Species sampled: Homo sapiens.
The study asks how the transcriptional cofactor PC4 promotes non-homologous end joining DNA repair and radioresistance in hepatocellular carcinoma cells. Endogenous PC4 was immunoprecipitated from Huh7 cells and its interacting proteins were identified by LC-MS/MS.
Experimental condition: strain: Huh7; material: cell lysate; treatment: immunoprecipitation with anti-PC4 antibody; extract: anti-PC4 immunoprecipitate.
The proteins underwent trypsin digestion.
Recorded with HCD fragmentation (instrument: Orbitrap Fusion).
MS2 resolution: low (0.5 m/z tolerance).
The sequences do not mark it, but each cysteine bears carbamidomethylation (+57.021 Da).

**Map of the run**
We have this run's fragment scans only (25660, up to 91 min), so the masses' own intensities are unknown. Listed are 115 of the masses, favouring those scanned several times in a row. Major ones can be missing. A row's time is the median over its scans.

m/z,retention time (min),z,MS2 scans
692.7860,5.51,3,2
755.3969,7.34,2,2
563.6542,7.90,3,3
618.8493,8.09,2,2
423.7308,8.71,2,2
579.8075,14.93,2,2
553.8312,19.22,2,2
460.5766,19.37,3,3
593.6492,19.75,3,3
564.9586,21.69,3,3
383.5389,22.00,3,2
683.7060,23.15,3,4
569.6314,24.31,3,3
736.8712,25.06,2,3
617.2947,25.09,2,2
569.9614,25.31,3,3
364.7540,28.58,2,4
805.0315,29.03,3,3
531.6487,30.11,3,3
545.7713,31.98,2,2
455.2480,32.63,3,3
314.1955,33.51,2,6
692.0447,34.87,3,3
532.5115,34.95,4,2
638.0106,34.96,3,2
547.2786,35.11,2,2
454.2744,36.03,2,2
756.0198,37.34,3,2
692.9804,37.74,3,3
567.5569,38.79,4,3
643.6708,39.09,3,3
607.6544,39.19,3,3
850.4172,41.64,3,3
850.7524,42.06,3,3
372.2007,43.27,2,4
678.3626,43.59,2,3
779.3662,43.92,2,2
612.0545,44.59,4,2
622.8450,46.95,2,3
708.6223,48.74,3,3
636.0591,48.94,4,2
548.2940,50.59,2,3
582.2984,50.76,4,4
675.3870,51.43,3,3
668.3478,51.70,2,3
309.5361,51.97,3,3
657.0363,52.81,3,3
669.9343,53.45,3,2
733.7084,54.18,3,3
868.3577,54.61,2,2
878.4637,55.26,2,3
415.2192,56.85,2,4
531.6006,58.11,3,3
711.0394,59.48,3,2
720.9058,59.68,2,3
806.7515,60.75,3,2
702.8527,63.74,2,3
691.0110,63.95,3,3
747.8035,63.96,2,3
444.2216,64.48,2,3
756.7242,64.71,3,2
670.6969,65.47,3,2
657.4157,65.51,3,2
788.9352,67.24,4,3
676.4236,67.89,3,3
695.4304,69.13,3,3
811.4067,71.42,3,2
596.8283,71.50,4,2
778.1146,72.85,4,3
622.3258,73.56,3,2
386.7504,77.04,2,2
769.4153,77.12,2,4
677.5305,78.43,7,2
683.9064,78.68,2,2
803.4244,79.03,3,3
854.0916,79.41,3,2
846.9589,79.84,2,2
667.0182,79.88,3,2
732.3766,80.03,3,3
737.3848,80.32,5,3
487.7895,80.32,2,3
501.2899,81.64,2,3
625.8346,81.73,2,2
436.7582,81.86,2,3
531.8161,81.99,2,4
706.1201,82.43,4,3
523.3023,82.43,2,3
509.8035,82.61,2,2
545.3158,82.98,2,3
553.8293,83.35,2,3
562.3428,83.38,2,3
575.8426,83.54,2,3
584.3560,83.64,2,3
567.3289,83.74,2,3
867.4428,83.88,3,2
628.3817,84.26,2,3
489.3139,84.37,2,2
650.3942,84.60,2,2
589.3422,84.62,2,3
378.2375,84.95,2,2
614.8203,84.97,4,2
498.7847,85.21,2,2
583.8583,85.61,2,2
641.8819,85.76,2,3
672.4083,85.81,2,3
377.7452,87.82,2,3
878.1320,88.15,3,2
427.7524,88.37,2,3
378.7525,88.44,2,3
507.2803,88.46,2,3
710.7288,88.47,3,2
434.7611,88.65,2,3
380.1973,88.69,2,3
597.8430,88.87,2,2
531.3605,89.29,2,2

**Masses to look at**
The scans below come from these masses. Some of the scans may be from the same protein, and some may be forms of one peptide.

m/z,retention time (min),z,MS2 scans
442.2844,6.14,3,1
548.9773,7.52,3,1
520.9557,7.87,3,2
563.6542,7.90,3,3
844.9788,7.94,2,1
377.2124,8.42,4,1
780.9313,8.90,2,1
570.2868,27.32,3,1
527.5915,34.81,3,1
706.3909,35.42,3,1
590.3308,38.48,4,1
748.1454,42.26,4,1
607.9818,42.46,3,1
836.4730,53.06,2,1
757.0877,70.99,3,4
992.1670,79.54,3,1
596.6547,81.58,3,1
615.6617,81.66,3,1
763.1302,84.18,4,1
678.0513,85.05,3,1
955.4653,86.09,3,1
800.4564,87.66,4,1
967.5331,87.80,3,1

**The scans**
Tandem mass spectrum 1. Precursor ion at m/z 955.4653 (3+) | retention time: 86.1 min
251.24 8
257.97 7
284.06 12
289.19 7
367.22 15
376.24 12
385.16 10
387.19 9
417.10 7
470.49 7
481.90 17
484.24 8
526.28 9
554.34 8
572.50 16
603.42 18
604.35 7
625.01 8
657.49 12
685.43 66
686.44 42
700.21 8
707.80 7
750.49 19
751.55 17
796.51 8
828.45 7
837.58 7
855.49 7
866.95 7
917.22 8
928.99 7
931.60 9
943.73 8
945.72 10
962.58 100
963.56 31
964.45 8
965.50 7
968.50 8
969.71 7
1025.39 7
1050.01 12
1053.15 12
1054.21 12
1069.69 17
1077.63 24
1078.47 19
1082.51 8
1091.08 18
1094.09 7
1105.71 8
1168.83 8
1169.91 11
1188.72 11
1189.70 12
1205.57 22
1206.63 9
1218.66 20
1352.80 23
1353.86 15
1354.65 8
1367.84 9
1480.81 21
Call: KASGDLIPWTVSEQFQDPDFGGLSGGR [99%]
Source protein: RNA cytidine acetyltransferase (NAT10, Q9H0A0)
Marked peaks:
* 962.58 = y10
* 685.43 = b7
* 963.56 = y10 isotope
* 1077.63 = y11
* 1352.80 = y13
* 1205.57 = y12
* 1480.81 = y14
* 1078.47 = y11 isotope
* 750.49 = y8
* 603.42 = y7
* 1069.69 = b10
* 481.90 = y10^2
* 572.50 = b6
* 1353.86 = y13 isotope
* 657.49 = a7
* 376.24 = y4
* 1188.72 = b22^2 or y12-17
* 1206.63 = y12 isotope
* 1168.83 = b11
* 796.51 = y15-18^2
* 554.34 = b6-18
* 968.50 = b9
* 289.19 = y3
* 604.35 = y7 isotope

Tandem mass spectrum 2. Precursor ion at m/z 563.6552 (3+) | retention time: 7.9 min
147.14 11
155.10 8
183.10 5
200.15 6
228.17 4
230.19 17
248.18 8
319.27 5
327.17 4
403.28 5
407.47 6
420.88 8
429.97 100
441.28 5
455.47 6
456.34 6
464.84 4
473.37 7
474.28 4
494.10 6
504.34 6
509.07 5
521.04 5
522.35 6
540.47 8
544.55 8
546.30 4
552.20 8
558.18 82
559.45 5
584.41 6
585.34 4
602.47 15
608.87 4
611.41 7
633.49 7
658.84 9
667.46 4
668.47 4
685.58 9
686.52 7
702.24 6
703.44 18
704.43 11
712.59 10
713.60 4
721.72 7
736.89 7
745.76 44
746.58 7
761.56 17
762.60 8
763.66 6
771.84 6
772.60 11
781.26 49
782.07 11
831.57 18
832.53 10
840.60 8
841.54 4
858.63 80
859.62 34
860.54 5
Call: KASSVETKPGASKVATK [99%]
Source protein: Histone H1.1 (H1-1, Q02539)
Marked peaks:
* 429.97 = y9^2
* 858.63 = y9
* 781.26 = y16^2
* 745.76 = y15^2
* 859.62 = y9 isotope
* 831.57 = b8
* 703.44 = b7
* 230.19 = y2-18
* 761.56 = y8
* 602.47 = b6
* 147.14 = y1
* 832.53 = b8 isotope
* 712.59 = b15-18^2
* 658.84 = y13^2
* 544.55 = y11^2
* 420.88 = y9-18^2
* 840.60 = y9-18
* 762.60 = y8 isotope
* 248.18 = y2
* 473.37 = b5
* 633.49 = y6
* 200.15 = b2
* 584.41 = b6-18
* 319.27 = y3
* 464.84 = b9^2

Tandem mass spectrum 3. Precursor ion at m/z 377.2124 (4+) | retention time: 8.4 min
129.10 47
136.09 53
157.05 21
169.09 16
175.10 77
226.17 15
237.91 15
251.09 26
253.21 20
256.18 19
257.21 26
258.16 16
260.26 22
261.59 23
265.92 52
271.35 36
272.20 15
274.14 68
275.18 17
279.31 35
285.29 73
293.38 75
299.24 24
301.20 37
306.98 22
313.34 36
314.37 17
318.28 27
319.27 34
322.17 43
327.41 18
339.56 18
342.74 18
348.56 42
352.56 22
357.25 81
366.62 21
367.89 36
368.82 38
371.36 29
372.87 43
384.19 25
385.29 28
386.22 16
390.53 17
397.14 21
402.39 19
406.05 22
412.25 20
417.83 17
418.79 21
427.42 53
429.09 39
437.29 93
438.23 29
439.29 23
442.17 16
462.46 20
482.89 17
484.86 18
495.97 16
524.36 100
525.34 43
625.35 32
Call: RSGQRKPATSYVR [99%]
Source protein: Large ribosomal subunit protein eL28 (RPL28, P46779)
Marked peaks:
* 524.36 = y4
* 437.29 = y3
* 357.25 = b6^2
* 175.10 = y1
* 293.38 = b5^2
* 274.14 = y2
* 136.09 = immonium Y
* 129.10 = a1
* 372.87 = precursor-18^4
* 525.34 = y4 isotope
* 301.20 = b3
* 625.35 = y5
* 438.23 = y3 isotope
* 257.21 = y2-17
* 412.25 = b4-17
* 256.18 = y2-18
* 226.17 = b2-18

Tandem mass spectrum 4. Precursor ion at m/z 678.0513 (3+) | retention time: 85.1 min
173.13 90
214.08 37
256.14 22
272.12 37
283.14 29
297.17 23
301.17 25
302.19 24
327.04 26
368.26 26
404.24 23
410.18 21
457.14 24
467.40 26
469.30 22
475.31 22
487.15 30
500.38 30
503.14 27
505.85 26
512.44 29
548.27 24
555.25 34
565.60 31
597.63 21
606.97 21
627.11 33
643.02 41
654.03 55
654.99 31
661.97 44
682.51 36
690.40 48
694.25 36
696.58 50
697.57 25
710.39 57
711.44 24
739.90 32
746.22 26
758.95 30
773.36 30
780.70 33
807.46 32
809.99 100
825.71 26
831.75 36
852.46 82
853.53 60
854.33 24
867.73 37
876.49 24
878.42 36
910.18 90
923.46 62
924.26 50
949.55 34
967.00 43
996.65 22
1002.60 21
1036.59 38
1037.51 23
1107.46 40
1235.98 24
Call: GGVSLAALKKALAAAGYDVEK [99%]
Source protein: Histone H1.1 (H1-1, Q02539)
Marked peaks:
* 809.99 = y16^2
* 910.18 = y18^2
* 852.46 = y8
* 923.46 = y9
* 710.39 = y6
* 690.40 = b16^2
* 661.97 = b15^2
* 1107.46 = y11
* 1036.59 = y10
* 214.08 = b3
* 682.51 = y13^2
* 555.25 = b12^2
* 283.14 = b4-18
* 301.17 = b4
* 711.44 = y6 isotope
* 1037.51 = y10 isotope
* 996.65 = b11

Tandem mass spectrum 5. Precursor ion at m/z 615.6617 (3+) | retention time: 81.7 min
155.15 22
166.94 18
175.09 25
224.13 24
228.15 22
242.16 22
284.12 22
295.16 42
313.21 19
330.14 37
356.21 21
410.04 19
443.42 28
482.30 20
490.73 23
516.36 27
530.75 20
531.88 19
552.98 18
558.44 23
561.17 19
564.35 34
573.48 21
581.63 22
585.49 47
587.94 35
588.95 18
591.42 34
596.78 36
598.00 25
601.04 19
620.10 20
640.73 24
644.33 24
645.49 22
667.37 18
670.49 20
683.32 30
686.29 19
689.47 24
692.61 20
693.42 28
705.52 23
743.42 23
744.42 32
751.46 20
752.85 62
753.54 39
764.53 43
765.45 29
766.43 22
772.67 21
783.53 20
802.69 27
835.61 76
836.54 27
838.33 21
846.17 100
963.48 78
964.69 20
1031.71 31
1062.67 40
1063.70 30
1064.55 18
Call: GPSVSELIVQAASSSKER [99%]
Source protein: Histone H1.1 (H1-1, Q02539)
Marked peaks:
* 846.17 = y16^2
* 963.48 = y9
* 835.61 = y8
* 752.85 = y14^2
* 764.53 = y7
* 1062.67 = y10
* 596.78 = y17^3
* 564.35 = y16^3
* 693.42 = y6
* 836.54 = y8 isotope
* 802.69 = y15^2
* 175.09 = y1
* 242.16 = b3
* 155.15 = b2
* 783.53 = b8
* 482.30 = y9^2
* 670.49 = b7

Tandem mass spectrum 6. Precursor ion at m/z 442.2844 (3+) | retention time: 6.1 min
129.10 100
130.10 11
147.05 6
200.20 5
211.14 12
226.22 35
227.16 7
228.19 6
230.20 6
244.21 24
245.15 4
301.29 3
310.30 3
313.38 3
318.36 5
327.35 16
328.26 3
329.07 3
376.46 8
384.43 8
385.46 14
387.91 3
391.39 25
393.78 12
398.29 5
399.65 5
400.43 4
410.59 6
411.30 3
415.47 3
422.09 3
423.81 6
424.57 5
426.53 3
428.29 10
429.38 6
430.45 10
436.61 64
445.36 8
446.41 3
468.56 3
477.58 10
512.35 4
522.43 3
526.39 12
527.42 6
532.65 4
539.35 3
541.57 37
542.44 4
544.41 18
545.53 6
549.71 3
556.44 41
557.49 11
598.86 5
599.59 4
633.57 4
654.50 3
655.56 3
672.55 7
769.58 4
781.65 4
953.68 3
Call: ARVTKPKTAKPK [99%]
Source protein: Histone H1.1 (H1-1, Q02539)
Marked peaks:
* 129.10 = y1-18
* 436.61 = precursor-18^3
* 556.44 = b5
* 541.57 = b10^2
* 226.22 = y2-18
* 391.39 = b7^2
* 244.21 = y2
* 544.41 = y5
* 327.35 = b3 or b6^2
* 385.46 = y7^2
* 393.78 = b11^3
* 526.39 = y5-18
* 211.14 = b2-17
* 557.49 = b5 isotope
* 428.29 = b4
* 477.58 = b9^2
* 376.46 = y7-18^2
* 672.55 = y6
* 545.53 = y5 isotope
* 200.20 = a2
* 769.58 = y7
* 781.65 = b7
* 654.50 = y6-18
* 411.30 = b4-17
* 953.68 = b9
* 310.30 = b3-17
* 539.35 = b5-17

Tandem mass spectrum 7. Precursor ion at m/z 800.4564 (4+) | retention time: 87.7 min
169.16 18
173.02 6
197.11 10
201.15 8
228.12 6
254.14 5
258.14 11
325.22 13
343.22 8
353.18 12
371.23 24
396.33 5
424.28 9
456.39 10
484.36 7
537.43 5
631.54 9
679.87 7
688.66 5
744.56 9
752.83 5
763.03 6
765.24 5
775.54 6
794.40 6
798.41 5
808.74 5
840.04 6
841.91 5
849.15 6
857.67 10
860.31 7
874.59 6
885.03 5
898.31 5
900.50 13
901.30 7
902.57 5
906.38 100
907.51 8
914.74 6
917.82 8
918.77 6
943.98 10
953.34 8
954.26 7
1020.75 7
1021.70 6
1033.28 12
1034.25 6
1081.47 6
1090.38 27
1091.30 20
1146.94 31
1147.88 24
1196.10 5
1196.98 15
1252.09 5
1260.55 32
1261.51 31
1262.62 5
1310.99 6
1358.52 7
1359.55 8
Call: ISLGLPVGAVINCADNTGAKNLYIISVKGIK [90%]
Source protein: Large ribosomal subunit protein uL14 (RPL23, P62829)
Marked peaks:
* 1260.55 = y24^2
* 1146.94 = y21^2
* 1090.38 = y20^2 or b22^2
* 371.23 = b4
* 353.18 = b4-18
* 1033.28 = y19^2
* 857.67 = y8
* 456.39 = a5
* 943.98 = y18-18^2 or y27^3
* 631.54 = y6
* 744.56 = y7
* 201.15 = b2
* 343.22 = a4
* 953.34 = y18^2
* 917.82 = y17^2
* 484.36 = b5
* 860.31 = y16^2
* 1358.52 = y26^2
* 1196.10 = y22^2
* 688.66 = y12^2

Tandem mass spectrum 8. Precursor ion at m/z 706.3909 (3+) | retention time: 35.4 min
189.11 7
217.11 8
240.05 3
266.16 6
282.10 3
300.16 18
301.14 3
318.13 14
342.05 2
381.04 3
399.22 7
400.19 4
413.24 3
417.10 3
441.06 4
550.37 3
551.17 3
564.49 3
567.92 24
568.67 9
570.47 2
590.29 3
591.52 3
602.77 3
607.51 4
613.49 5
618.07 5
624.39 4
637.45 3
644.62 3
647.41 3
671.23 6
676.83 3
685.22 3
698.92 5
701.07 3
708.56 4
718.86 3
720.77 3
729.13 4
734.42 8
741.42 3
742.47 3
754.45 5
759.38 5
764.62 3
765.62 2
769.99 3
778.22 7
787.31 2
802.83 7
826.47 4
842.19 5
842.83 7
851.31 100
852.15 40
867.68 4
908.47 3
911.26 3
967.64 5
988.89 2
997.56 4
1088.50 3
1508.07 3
Call: SETVPPAPAASAAPEKPLAGKK [90%]
Source protein: Histone H1.1 (H1-1, Q02539)
Marked peaks:
* 851.31 = y18^2
* 567.92 = y18^3
* 300.16 = b3-18
* 318.13 = b3
* 217.11 = b2
* 399.22 = b4-18
* 189.11 = a2
* 613.49 = y6
* 967.64 = y9
* 624.39 = b14^2
* 417.10 = b4
* 741.42 = y7

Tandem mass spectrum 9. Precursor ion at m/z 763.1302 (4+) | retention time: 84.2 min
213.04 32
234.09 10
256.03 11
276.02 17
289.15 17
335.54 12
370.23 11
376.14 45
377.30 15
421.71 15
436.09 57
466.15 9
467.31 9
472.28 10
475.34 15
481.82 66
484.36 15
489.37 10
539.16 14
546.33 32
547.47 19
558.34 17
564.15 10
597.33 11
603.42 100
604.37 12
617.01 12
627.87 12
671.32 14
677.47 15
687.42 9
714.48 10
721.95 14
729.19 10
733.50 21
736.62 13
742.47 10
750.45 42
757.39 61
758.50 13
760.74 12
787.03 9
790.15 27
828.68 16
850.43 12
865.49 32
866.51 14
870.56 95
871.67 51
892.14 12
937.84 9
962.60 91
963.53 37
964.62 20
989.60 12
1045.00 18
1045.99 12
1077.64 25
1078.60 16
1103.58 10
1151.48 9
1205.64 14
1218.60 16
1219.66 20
Relative to scan 1, this peptide measures about 185.12 Da heavier. Recurring here: scan 1's y3, y4, y7, y8, y10, y10^2, y11 and y12. Moved by the same mass: scan 1's b6 to 757.39 (b8 here), b7 to 870.56 (b9 here).
Call: GKKASGDLIPWTVSEQFQDPDFGGLSGGR [99%]
Source protein: RNA cytidine acetyltransferase (NAT10, Q9H0A0)
Marked peaks:
* 603.42 = y7
* 870.56 = b9
* 962.60 = y10
* 481.82 = y10^2
* 757.39 = b8
* 436.09 = b9^2
* 871.67 = b9 isotope
* 376.14 = y4
* 750.45 = y8
* 963.53 = y10 isotope
* 546.33 = y6
* 865.49 = y9
* 1077.64 = y11
* 733.50 = y8-17
* 1045.00 = b19^2
* 289.15 = y3
* 1078.60 = y11 isotope
* 377.30 = y4 isotope
* 484.36 = b10^2
* 1205.64 = y12
* 866.51 = y9 isotope
* 758.50 = b8 isotope
* 627.87 = b12^2
* 604.37 = y7 isotope
* 489.37 = y5
* 472.28 = b5 or y5-17

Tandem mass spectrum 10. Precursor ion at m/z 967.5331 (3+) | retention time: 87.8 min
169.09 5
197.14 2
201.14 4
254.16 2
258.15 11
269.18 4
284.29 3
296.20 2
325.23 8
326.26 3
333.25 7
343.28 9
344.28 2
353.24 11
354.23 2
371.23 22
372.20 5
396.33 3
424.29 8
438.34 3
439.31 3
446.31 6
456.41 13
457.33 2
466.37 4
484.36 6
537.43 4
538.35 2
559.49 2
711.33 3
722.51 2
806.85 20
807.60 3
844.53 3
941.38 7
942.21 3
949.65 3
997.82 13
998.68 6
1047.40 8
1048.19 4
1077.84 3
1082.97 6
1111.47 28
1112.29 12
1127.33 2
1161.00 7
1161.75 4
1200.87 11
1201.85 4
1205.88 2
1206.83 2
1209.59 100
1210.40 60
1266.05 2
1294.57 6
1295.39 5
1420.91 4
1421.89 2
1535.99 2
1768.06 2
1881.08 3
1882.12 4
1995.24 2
Relative to scan 7, the neutral mass is about 298.22 Da lighter. Shared peaks include that scan's b2, b4 and b5. Shifted by that mass, divided by the ion's charge: that scan's y6 to 333.25 (y3 here), y7 to 446.31 (y4 here), y8 to 559.49 (y5 here), y21^2 to 997.82 (y18^2 here), y24^2 to 1111.47 (y21^2 here).
Call: ISLGLPVGAVINCADNTGAKNLYIISVK [99%]
Source protein: Large ribosomal subunit protein uL14 (RPL23, P62829)
Marked peaks:
* 1209.59 = y23^2
* 1111.47 = y21^2
* 371.23 = b4
* 806.85 = y23^3
* 997.82 = y18^2
* 456.41 = a5
* 353.24 = b4-18
* 1200.87 = y23-17^2
* 343.28 = a4
* 333.25 = y3
* 446.31 = y4
* 484.36 = b5
* 372.20 = b4 isotope
* 201.14 = b2
* 1882.12 = y17 isotope
* 1420.91 = y13
* 1881.08 = y17
* 949.65 = y8
* 559.49 = y5
* 1205.88 = y11
* 296.20 = b3-18
* 354.23 = b4-18 isotope
* 1206.83 = y11 isotope
* 722.51 = y6
* 1535.99 = y14
* 1421.89 = y13 isotope

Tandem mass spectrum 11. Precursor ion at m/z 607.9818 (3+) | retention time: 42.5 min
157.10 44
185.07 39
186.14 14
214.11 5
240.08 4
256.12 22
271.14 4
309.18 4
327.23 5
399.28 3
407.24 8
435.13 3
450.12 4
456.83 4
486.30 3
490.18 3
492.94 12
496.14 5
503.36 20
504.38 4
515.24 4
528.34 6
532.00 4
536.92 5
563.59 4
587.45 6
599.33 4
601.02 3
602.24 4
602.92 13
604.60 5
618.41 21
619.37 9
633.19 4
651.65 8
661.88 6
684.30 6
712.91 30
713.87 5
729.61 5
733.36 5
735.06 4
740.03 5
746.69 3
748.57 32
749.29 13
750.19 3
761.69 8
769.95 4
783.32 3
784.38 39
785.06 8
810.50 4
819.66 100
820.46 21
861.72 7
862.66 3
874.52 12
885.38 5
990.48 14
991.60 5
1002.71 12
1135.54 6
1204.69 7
Call: ALAAAGYDVEKN[+0.9840]N[+0.9840]SRIK [90%]
Source protein: Histone H1.1 (H1-1, Q02539) (or a close relative)
Marked peaks:
* 819.66 = y15^2
* 157.10 = a2
* 185.07 = b2
* 784.38 = y14^2
* 748.57 = y13^2
* 712.91 = y12^2
* 256.12 = b3
* 618.41 = y5 or b7
* 503.36 = y4
* 990.48 = y8
* 602.92 = y10^2 or b12^2
* 861.72 = y7
* 684.30 = y11^2
* 327.23 = b4
* 991.60 = y8 isotope
* 504.38 = y4 isotope
* 399.28 = y3-17
* 862.66 = y7 isotope

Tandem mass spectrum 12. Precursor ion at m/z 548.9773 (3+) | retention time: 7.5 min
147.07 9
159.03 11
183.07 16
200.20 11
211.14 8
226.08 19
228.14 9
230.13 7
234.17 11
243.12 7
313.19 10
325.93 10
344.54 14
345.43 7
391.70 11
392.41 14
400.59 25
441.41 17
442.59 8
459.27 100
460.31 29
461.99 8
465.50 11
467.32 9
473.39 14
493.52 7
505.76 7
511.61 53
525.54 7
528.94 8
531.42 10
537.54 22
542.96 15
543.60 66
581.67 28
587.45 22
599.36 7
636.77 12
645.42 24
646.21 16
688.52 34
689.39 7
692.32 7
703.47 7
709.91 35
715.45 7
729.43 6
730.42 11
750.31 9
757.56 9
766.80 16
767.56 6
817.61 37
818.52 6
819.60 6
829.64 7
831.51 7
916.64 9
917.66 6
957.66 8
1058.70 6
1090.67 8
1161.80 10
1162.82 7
Call: LNKKASSVETKPGASK [99%]
Source protein: Histone H1.1 (H1-1, Q02539)
Marked peaks:
* 459.27 = y5
* 511.61 = y15^3
* 817.61 = y8
* 688.52 = y7
* 460.31 = y5 isotope
* 581.67 = y12^2
* 645.42 = y13^2
* 587.45 = y6
* 537.54 = b5-18 or y11-17^2
* 441.41 = y5-18
* 766.80 = y15^2
* 200.20 = a2
* 234.17 = y2
* 1161.80 = y12
* 750.31 = b15^2
* 757.56 = y15-18^2
* 147.07 = y1
* 916.64 = y9
* 228.14 = b2
* 1090.67 = y11
* 211.14 = b2-17
* 957.66 = b9
* 689.39 = y7 isotope
* 230.13 = y5^2
* 1162.82 = y12 isotope
* 493.52 = y10-18^2
* 917.66 = y9 isotope
* 729.43 = b7
* 818.52 = y8 isotope
* 1058.70 = b10

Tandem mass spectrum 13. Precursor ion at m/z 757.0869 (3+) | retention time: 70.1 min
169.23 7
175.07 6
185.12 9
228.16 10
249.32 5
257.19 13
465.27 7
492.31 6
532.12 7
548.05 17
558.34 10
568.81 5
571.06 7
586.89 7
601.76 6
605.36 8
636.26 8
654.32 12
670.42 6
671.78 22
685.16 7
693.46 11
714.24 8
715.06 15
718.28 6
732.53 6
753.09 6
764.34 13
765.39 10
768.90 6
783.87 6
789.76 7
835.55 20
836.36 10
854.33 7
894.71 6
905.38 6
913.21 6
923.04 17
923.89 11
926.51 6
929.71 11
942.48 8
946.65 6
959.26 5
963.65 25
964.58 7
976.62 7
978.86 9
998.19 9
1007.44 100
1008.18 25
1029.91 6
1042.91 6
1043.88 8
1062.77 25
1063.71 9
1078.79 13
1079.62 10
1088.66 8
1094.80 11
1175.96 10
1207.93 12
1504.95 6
Against scan 5, this peptide measures about 424.28 Da heavier. The peaks in common include that scan's y1, y6, y7, y8, y9, y10 and y14^2. Moved by the same mass: scan 5's b7 to 1094.80 (b11 here), b8 to 1207.93 (b12 here).
Call: KKPAGPSVSELIVQAASSSKER [99%]
Source protein: Histone H1.1 (H1-1, Q02539)
Marked peaks:
* 1007.44 = y20^2
* 1062.77 = y10
* 963.65 = y9
* 671.78 = y20^3
* 835.55 = y8
* 923.04 = y18^2
* 548.05 = b11^2
* 257.19 = b2
* 764.34 = y7
* 1207.93 = b12
* 654.32 = b13^2
* 693.46 = y6
* 1094.80 = b11
* 836.36 = y8 isotope
* 1175.96 = y11
* 998.19 = y20-18^2
* 1063.71 = y10 isotope
* 636.26 = y12-18^2
* 532.12 = y10^2
* 718.28 = b14^2
* 1504.95 = y14
* 753.09 = y14^2
* 946.65 = y9-17
* 175.07 = y1
* 894.71 = y17^2

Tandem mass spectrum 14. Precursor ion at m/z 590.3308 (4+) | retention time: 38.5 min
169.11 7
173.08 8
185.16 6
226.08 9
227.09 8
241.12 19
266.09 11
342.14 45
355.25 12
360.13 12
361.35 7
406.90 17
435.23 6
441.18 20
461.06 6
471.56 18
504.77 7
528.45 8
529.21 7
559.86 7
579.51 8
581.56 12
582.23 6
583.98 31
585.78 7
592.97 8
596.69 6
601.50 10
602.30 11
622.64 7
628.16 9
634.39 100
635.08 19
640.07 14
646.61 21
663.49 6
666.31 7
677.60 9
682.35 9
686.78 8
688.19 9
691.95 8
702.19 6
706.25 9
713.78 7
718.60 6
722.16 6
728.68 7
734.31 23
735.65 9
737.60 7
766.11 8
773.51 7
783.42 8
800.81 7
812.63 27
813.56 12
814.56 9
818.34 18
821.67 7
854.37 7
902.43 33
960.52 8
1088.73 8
Call: [+42.0106]-SETVPPAPAASAAPEKPLAGKKAK [40%]
Source protein: Histone H1.1 (H1-1, Q02539), if the peptide is right
Marked peaks:
* 634.39 = y20^3
* 342.14 = b3-18
* 902.43 = y19^2
* 583.98 = y11^2
* 812.63 = y8
* 734.31 = y15^2
* 441.18 = b4-18
* 241.12 = b2-18
* 818.34 = y17^2
* 406.90 = y8^2
* 813.56 = y8 isotope
* 360.13 = b3
* 602.30 = y6
* 706.25 = b7-18
* 596.69 = b13^2

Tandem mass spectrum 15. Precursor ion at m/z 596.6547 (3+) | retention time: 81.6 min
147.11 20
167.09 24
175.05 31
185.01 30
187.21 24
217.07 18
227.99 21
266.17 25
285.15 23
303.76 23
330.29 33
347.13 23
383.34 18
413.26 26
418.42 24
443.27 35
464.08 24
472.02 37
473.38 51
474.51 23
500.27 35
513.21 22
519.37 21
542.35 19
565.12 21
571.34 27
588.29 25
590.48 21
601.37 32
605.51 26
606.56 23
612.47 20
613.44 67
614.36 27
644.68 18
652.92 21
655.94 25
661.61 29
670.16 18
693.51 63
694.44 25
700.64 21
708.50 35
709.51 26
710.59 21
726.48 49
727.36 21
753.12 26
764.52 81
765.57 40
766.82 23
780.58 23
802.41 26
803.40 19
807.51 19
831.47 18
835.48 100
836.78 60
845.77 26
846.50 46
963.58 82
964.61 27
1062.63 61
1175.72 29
Relative to scan 5, the neutral mass is about 57.02 Da lighter. Recurring here: scan 5's y1, y6, y7, y8, y9, y10, y14^2 and y15^2. Moved by the same mass: that scan's b7 to 613.44 (b6 here), b8 to 726.48 (b7 here).
Call: PSVSELIVQAASSSKER [99%]
Source protein: Histone H1.1 (H1-1, Q02539)
Marked peaks:
* 835.48 = y8
* 963.58 = y9
* 764.52 = y7
* 613.44 = b6
* 693.51 = y6
* 1062.63 = y10
* 473.38 = y13^3 or y9-18^2
* 726.48 = b7
* 765.57 = y7 isotope
* 500.27 = b5
* 708.50 = b7-18
* 175.05 = y1
* 1175.72 = y11
* 614.36 = b6 isotope
* 964.61 = y9 isotope
* 753.12 = y14^2
* 802.41 = y15^2
* 413.26 = b8^2
* 588.29 = y11^2 or y5-18
* 266.17 = b3-18
* 694.44 = y6 isotope
* 167.09 = b2-18
* 418.42 = y8^2
* 303.76 = y5^2
* 727.36 = b7 isotope
* 700.64 = y13-18^2
* 519.37 = y4
* 807.51 = b16^2 or b8-18
* 670.16 = b14-18^2

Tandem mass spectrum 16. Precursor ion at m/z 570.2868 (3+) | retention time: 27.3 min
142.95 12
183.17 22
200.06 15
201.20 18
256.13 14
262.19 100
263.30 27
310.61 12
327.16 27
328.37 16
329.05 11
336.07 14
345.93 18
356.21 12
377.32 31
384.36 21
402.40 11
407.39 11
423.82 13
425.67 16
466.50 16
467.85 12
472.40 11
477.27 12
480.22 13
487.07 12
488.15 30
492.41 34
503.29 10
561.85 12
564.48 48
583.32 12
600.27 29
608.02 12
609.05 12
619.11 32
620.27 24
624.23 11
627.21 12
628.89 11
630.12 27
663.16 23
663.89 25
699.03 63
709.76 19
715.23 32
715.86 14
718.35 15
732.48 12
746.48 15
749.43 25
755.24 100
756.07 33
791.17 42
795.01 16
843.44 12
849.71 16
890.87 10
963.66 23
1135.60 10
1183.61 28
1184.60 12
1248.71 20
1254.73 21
Call: KALAAAGYDVEKN[+0.9840]N[+0.9840]SR [99%]
Source protein: Histone H1.1 (H1-1, Q02539) (or a close relative)
Marked peaks:
* 262.19 = y2
* 755.24 = y14^2
* 699.03 = y13^2
* 791.17 = y15^2
* 492.41 = y4
* 619.11 = y11-18^2
* 377.32 = y3
* 1183.61 = y10
* 749.43 = y6
* 963.66 = y8
* 183.17 = b2-17
* 1254.73 = y11
* 384.36 = b4
* 466.50 = y13^3
* 746.48 = b8
* 200.06 = b2
* 732.48 = y6-17
* 583.32 = b7 or y10-18^2
* 1184.60 = y10 isotope

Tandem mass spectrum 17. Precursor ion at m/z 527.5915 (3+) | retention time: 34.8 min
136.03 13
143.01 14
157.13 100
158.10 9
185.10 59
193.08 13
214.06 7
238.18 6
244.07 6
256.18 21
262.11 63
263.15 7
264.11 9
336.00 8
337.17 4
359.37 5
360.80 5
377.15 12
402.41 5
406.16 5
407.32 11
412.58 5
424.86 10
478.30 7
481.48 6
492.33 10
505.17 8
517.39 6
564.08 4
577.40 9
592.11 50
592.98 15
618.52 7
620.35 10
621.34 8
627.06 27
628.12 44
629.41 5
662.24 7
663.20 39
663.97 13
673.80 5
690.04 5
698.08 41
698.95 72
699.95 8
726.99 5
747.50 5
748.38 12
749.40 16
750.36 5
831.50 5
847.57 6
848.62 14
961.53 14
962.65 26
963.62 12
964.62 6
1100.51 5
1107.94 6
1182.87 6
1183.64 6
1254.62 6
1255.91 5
Against scan 16, this peptide measures about 128.09 Da lighter. The peaks in common include scan 16's y2, y3, y4, y6, y10, y11 and y13^2. Shifted by that mass: scan 16's b4 to 256.18 (b3 here), b8 to 618.52 (b7 here).
Call: ALAAAGYDVEKN[+0.9840]N[+0.9840]SR [99%]
Source protein: Histone H1.1 (H1-1, Q02539) (or a close relative)
Marked peaks:
* 157.13 = a2 or y1-18
* 698.95 = y13^2
* 262.11 = y2
* 185.10 = b2
* 592.11 = y10^2
* 628.12 = y11^2
* 663.20 = y12^2
* 256.18 = b3
* 749.40 = y6
* 848.62 = y7
* 961.53 = b10
* 136.03 = immonium Y
* 377.15 = y3
* 620.35 = y5
* 492.33 = y4
* 424.86 = y7^2
* 618.52 = b7
* 238.18 = b3-18
* 1254.62 = y11
* 481.48 = b10^2
* 1183.64 = y10
* 750.36 = y6 isotope
* 564.08 = y9^2

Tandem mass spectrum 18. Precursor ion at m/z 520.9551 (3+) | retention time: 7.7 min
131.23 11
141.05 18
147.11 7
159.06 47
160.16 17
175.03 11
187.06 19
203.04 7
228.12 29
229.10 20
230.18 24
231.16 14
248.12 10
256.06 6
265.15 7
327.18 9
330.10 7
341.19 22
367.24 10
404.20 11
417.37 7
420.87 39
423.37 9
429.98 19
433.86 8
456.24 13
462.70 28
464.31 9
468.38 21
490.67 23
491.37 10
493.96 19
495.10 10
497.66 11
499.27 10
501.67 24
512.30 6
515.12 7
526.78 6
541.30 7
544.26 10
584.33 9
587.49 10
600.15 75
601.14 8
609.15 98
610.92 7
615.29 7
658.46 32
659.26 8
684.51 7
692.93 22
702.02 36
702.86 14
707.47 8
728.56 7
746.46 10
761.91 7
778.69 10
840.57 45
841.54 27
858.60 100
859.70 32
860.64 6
Against scan 2, the neutral mass is about 128.10 Da lighter. Shared peaks include scan 2's y1, y2, y9, y9^2, y11^2 and y13^2.
Call: ASSVETKPGASKVATK [99%]
Source protein: Histone H1.1 (H1-1, Q02539)
Marked peaks:
* 858.60 = y9
* 609.15 = y12^2
* 159.06 = b2
* 702.02 = y14^2
* 859.70 = y9 isotope
* 658.46 = y13^2
* 228.12 = b3-18
* 230.18 = y2-18
* 468.38 = y14^3
* 493.96 = y10^2
* 429.98 = y9^2
* 141.05 = b2-18
* 131.23 = a2
* 248.12 = y2
* 544.26 = y11^2
* 499.27 = b11-18^2
* 327.18 = b4-18
* 615.29 = y6-18
* 147.11 = y1
* 515.12 = precursor-18^3

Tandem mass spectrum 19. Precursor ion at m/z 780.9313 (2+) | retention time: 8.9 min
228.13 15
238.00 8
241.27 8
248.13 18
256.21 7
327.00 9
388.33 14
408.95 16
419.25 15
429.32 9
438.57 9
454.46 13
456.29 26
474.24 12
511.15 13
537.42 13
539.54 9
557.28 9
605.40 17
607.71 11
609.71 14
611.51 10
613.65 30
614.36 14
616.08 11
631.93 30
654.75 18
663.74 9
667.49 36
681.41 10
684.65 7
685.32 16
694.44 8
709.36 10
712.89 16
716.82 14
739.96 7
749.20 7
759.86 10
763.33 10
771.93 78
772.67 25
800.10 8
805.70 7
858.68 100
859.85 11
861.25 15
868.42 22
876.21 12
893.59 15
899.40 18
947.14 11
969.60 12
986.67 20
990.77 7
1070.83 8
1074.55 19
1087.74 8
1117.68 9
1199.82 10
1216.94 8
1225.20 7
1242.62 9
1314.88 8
Against scan 2, this peptide measures about 128.10 Da lighter. Recurring here: scan 2's y2 and y9. Shifted by that mass: scan 2's b6 to 474.24 (b5 here).
Call: ASSVETKPGASKVATK [99%]
Source protein: Histone H1.1 (H1-1, Q02539)
Marked peaks:
* 858.68 = y9
* 771.93 = precursor-18^2
* 456.29 = b5-18
* 986.67 = y10
* 248.13 = y2
* 685.32 = b7-18
* 228.13 = b3-18
* 969.60 = y10-17
* 474.24 = b5
* 859.85 = y9 isotope
* 1242.62 = b13
* 557.28 = b6-18
* 1216.94 = y12
* 1087.74 = y11

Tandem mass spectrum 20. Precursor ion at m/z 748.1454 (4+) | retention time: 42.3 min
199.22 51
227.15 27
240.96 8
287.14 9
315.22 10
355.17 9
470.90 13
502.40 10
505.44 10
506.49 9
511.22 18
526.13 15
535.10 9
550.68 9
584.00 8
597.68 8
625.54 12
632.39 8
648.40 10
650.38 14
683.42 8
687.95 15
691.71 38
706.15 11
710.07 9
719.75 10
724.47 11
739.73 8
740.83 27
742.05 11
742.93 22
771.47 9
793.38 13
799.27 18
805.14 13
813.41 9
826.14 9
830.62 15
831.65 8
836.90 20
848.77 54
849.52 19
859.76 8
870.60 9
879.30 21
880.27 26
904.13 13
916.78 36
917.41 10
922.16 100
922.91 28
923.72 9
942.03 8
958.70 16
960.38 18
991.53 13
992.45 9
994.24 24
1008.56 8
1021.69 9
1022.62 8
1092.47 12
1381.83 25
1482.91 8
Call: LIQQLRQQSAQSQVSTTAENKTTTTAR [99%]
Source protein: RNA cytidine acetyltransferase (NAT10, Q9H0A0)
Marked peaks:
* 922.16 = y25^3
* 848.77 = b15^2 or y16^2
* 199.22 = a2
* 691.71 = y13^2 or b12^2
* 227.15 = b2
* 1381.83 = b12 or y13
* 879.30 = y24^3
* 650.38 = y6
* 805.14 = y15^2 or b14^2
* 991.53 = y19^2 or b8-17
* 1092.47 = y10
* 724.47 = a6
* 1021.69 = y9
* 355.17 = b3
* 632.39 = y6-18 or y18^3
* 584.00 = b10^2
* 1008.56 = b8
* 597.68 = y11^2

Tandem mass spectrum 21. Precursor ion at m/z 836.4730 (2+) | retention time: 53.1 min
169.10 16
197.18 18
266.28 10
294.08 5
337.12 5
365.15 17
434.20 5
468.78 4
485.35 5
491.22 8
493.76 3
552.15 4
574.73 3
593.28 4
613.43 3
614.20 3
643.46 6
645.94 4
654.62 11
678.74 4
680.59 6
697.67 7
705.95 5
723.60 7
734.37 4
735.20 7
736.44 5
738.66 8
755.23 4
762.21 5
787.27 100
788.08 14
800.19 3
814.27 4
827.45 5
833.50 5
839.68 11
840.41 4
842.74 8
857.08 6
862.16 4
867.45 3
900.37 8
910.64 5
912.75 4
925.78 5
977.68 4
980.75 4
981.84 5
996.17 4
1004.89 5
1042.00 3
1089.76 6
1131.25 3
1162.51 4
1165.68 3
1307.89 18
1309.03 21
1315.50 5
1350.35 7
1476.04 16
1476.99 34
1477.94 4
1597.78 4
Call: VPPAPAASAAPEKPLAGK [99%]
Source protein: Histone H1.1 (H1-1, Q02539)
Marked peaks:
* 787.27 = y17^2
* 197.18 = b2
* 1307.89 = y14
* 365.15 = b4
* 169.10 = a2
* 1476.04 = y16
* 654.62 = y14^2
* 839.68 = y8
* 266.28 = a3
* 738.66 = y16^2
* 981.84 = y10
* 910.64 = y9
* 485.35 = y5
* 833.50 = b10
* 912.75 = b11-18
* 613.43 = y6

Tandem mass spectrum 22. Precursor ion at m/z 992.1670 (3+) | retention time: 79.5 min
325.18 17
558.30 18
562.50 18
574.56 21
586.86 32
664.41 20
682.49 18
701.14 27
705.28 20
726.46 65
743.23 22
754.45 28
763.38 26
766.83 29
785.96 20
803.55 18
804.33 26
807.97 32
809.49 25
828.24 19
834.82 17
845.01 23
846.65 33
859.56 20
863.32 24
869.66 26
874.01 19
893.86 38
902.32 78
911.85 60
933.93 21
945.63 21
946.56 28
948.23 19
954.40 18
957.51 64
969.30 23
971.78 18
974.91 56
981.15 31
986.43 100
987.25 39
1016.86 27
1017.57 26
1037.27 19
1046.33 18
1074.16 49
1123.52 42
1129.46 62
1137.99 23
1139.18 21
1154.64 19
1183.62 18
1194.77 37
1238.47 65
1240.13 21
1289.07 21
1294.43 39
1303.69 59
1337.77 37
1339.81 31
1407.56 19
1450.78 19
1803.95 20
Call: ELKESLQDTQPVGVLVDCCKTLDQAK [90%]
Source protein: RNA cytidine acetyltransferase (NAT10, Q9H0A0)
Marked peaks:
* 986.43 = precursor-18^3
* 902.32 = y16^2
* 1238.47 = y10
* 911.85 = y24^3
* 1074.16 = y19^2
* 1123.52 = y9
* 1194.77 = y21^2
* 1337.77 = y11
* 586.86 = b10^2
* 1016.86 = y18^2
* 804.33 = y14^2
* 763.38 = b14^2
* 1137.99 = y20^2
* 828.24 = b7
* 1154.64 = b10-18
* 1450.78 = y12
* 562.50 = y9^2
* 682.49 = b6-18
* 803.55 = y7

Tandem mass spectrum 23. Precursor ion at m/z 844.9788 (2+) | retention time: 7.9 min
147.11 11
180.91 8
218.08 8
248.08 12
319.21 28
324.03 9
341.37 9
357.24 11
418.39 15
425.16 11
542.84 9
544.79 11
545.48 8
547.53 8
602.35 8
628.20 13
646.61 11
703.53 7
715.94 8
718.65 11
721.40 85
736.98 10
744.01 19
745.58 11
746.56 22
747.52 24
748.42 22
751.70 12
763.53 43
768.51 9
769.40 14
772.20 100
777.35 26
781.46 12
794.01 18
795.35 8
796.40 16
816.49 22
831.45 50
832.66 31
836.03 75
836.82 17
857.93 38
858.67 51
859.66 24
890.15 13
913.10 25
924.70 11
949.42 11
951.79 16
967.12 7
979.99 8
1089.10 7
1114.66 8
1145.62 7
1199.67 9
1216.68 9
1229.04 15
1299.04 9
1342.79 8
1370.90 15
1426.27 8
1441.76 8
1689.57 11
The same neutral mass as scan 2, at another charge and at about the same time. The peaks in common include scan 2's b7, b8, y1, y2, y3, y9, y11^2 and y15^2.
Call: KASSVETKPGASKVATK [99%]
Source protein: Histone H1.1 (H1-1, Q02539)
Marked peaks:
* 772.20 = b16^2 or y16-18^2
* 721.40 = b15^2
* 836.03 = precursor-18^2
* 858.67 = y9
* 831.45 = b8
* 319.21 = y3
* 859.66 = y9 isotope
* 1370.90 = b14
* 418.39 = y4
* 248.08 = y2
* 147.11 = y1
* 357.24 = b4-17
* 745.58 = y15^2
* 544.79 = y11^2
* 1216.68 = y12
* 1199.67 = y12-17
* 1441.76 = b15
* 602.35 = b6
* 703.53 = b7

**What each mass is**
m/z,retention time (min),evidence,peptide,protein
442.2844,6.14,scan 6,ARVTKPKTAKPK,H1-1
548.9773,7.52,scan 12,LNKKASSVETKPGASK,H1-1
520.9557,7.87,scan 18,ASSVETKPGASKVATK,H1-1
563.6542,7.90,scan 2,KASSVETKPGASKVATK,H1-1
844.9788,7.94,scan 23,KASSVETKPGASKVATK,H1-1
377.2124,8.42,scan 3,RSGQRKPATSYVR,RPL28
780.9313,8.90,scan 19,ASSVETKPGASKVATK,H1-1
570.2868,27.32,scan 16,KALAAAGYDVEKN[+0.9840]N[+0.9840]SR,H1-1 (or a close relative)
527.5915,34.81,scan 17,ALAAAGYDVEKN[+0.9840]N[+0.9840]SR,H1-1 (or a close relative)
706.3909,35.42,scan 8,SETVPPAPAASAAPEKPLAGKK,H1-1
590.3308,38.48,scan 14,[+42.0106]-SETVPPAPAASAAPEKPLAGKKAK (only a guess),"H1-1, if the peptide is right"
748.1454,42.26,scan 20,LIQQLRQQSAQSQVSTTAENKTTTTAR,NAT10
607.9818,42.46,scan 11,ALAAAGYDVEKN[+0.9840]N[+0.9840]SRIK,H1-1 (or a close relative)
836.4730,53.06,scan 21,VPPAPAASAAPEKPLAGK,H1-1
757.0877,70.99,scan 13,KKPAGPSVSELIVQAASSSKER,H1-1
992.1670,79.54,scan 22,ELKESLQDTQPVGVLVDCCKTLDQAK,NAT10
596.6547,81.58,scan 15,PSVSELIVQAASSSKER,H1-1
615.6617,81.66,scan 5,GPSVSELIVQAASSSKER,H1-1
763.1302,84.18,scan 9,GKKASGDLIPWTVSEQFQDPDFGGLSGGR,NAT10
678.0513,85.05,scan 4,GGVSLAALKKALAAAGYDVEK,H1-1
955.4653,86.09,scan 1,KASGDLIPWTVSEQFQDPDFGGLSGGR,NAT10
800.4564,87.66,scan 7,ISLGLPVGAVINCADNTGAKNLYIISVKGIK,RPL23
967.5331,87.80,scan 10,ISLGLPVGAVINCADNTGAKNLYIISVK,RPL23

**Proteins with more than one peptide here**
- Scans 1, 9, 20 and 22: 4 peptides of RNA cytidine acetyltransferase (NAT10, Q9H0A0). These scans cover residues 237-262, 427-453 and 597-625 of its 1025 residues.
- Scans 2, 4, 5, 6, 8, 11, 12, 13, 15, 16, 17, 18, 19, 21 and 23: 13 peptides of Histone H1.1 (H1-1, Q02539). These scans cover residues 2-23, 36-84, 110-129 and 197-208 of its 215 residues. 3 of the peptides could also come from a close relative. Scan 14 may belong here too.
- Scans 7 and 10: 2 peptides of Large ribosomal subunit protein uL14 (RPL23, P62829). These scans cover residues 16-46 of its 140 residues.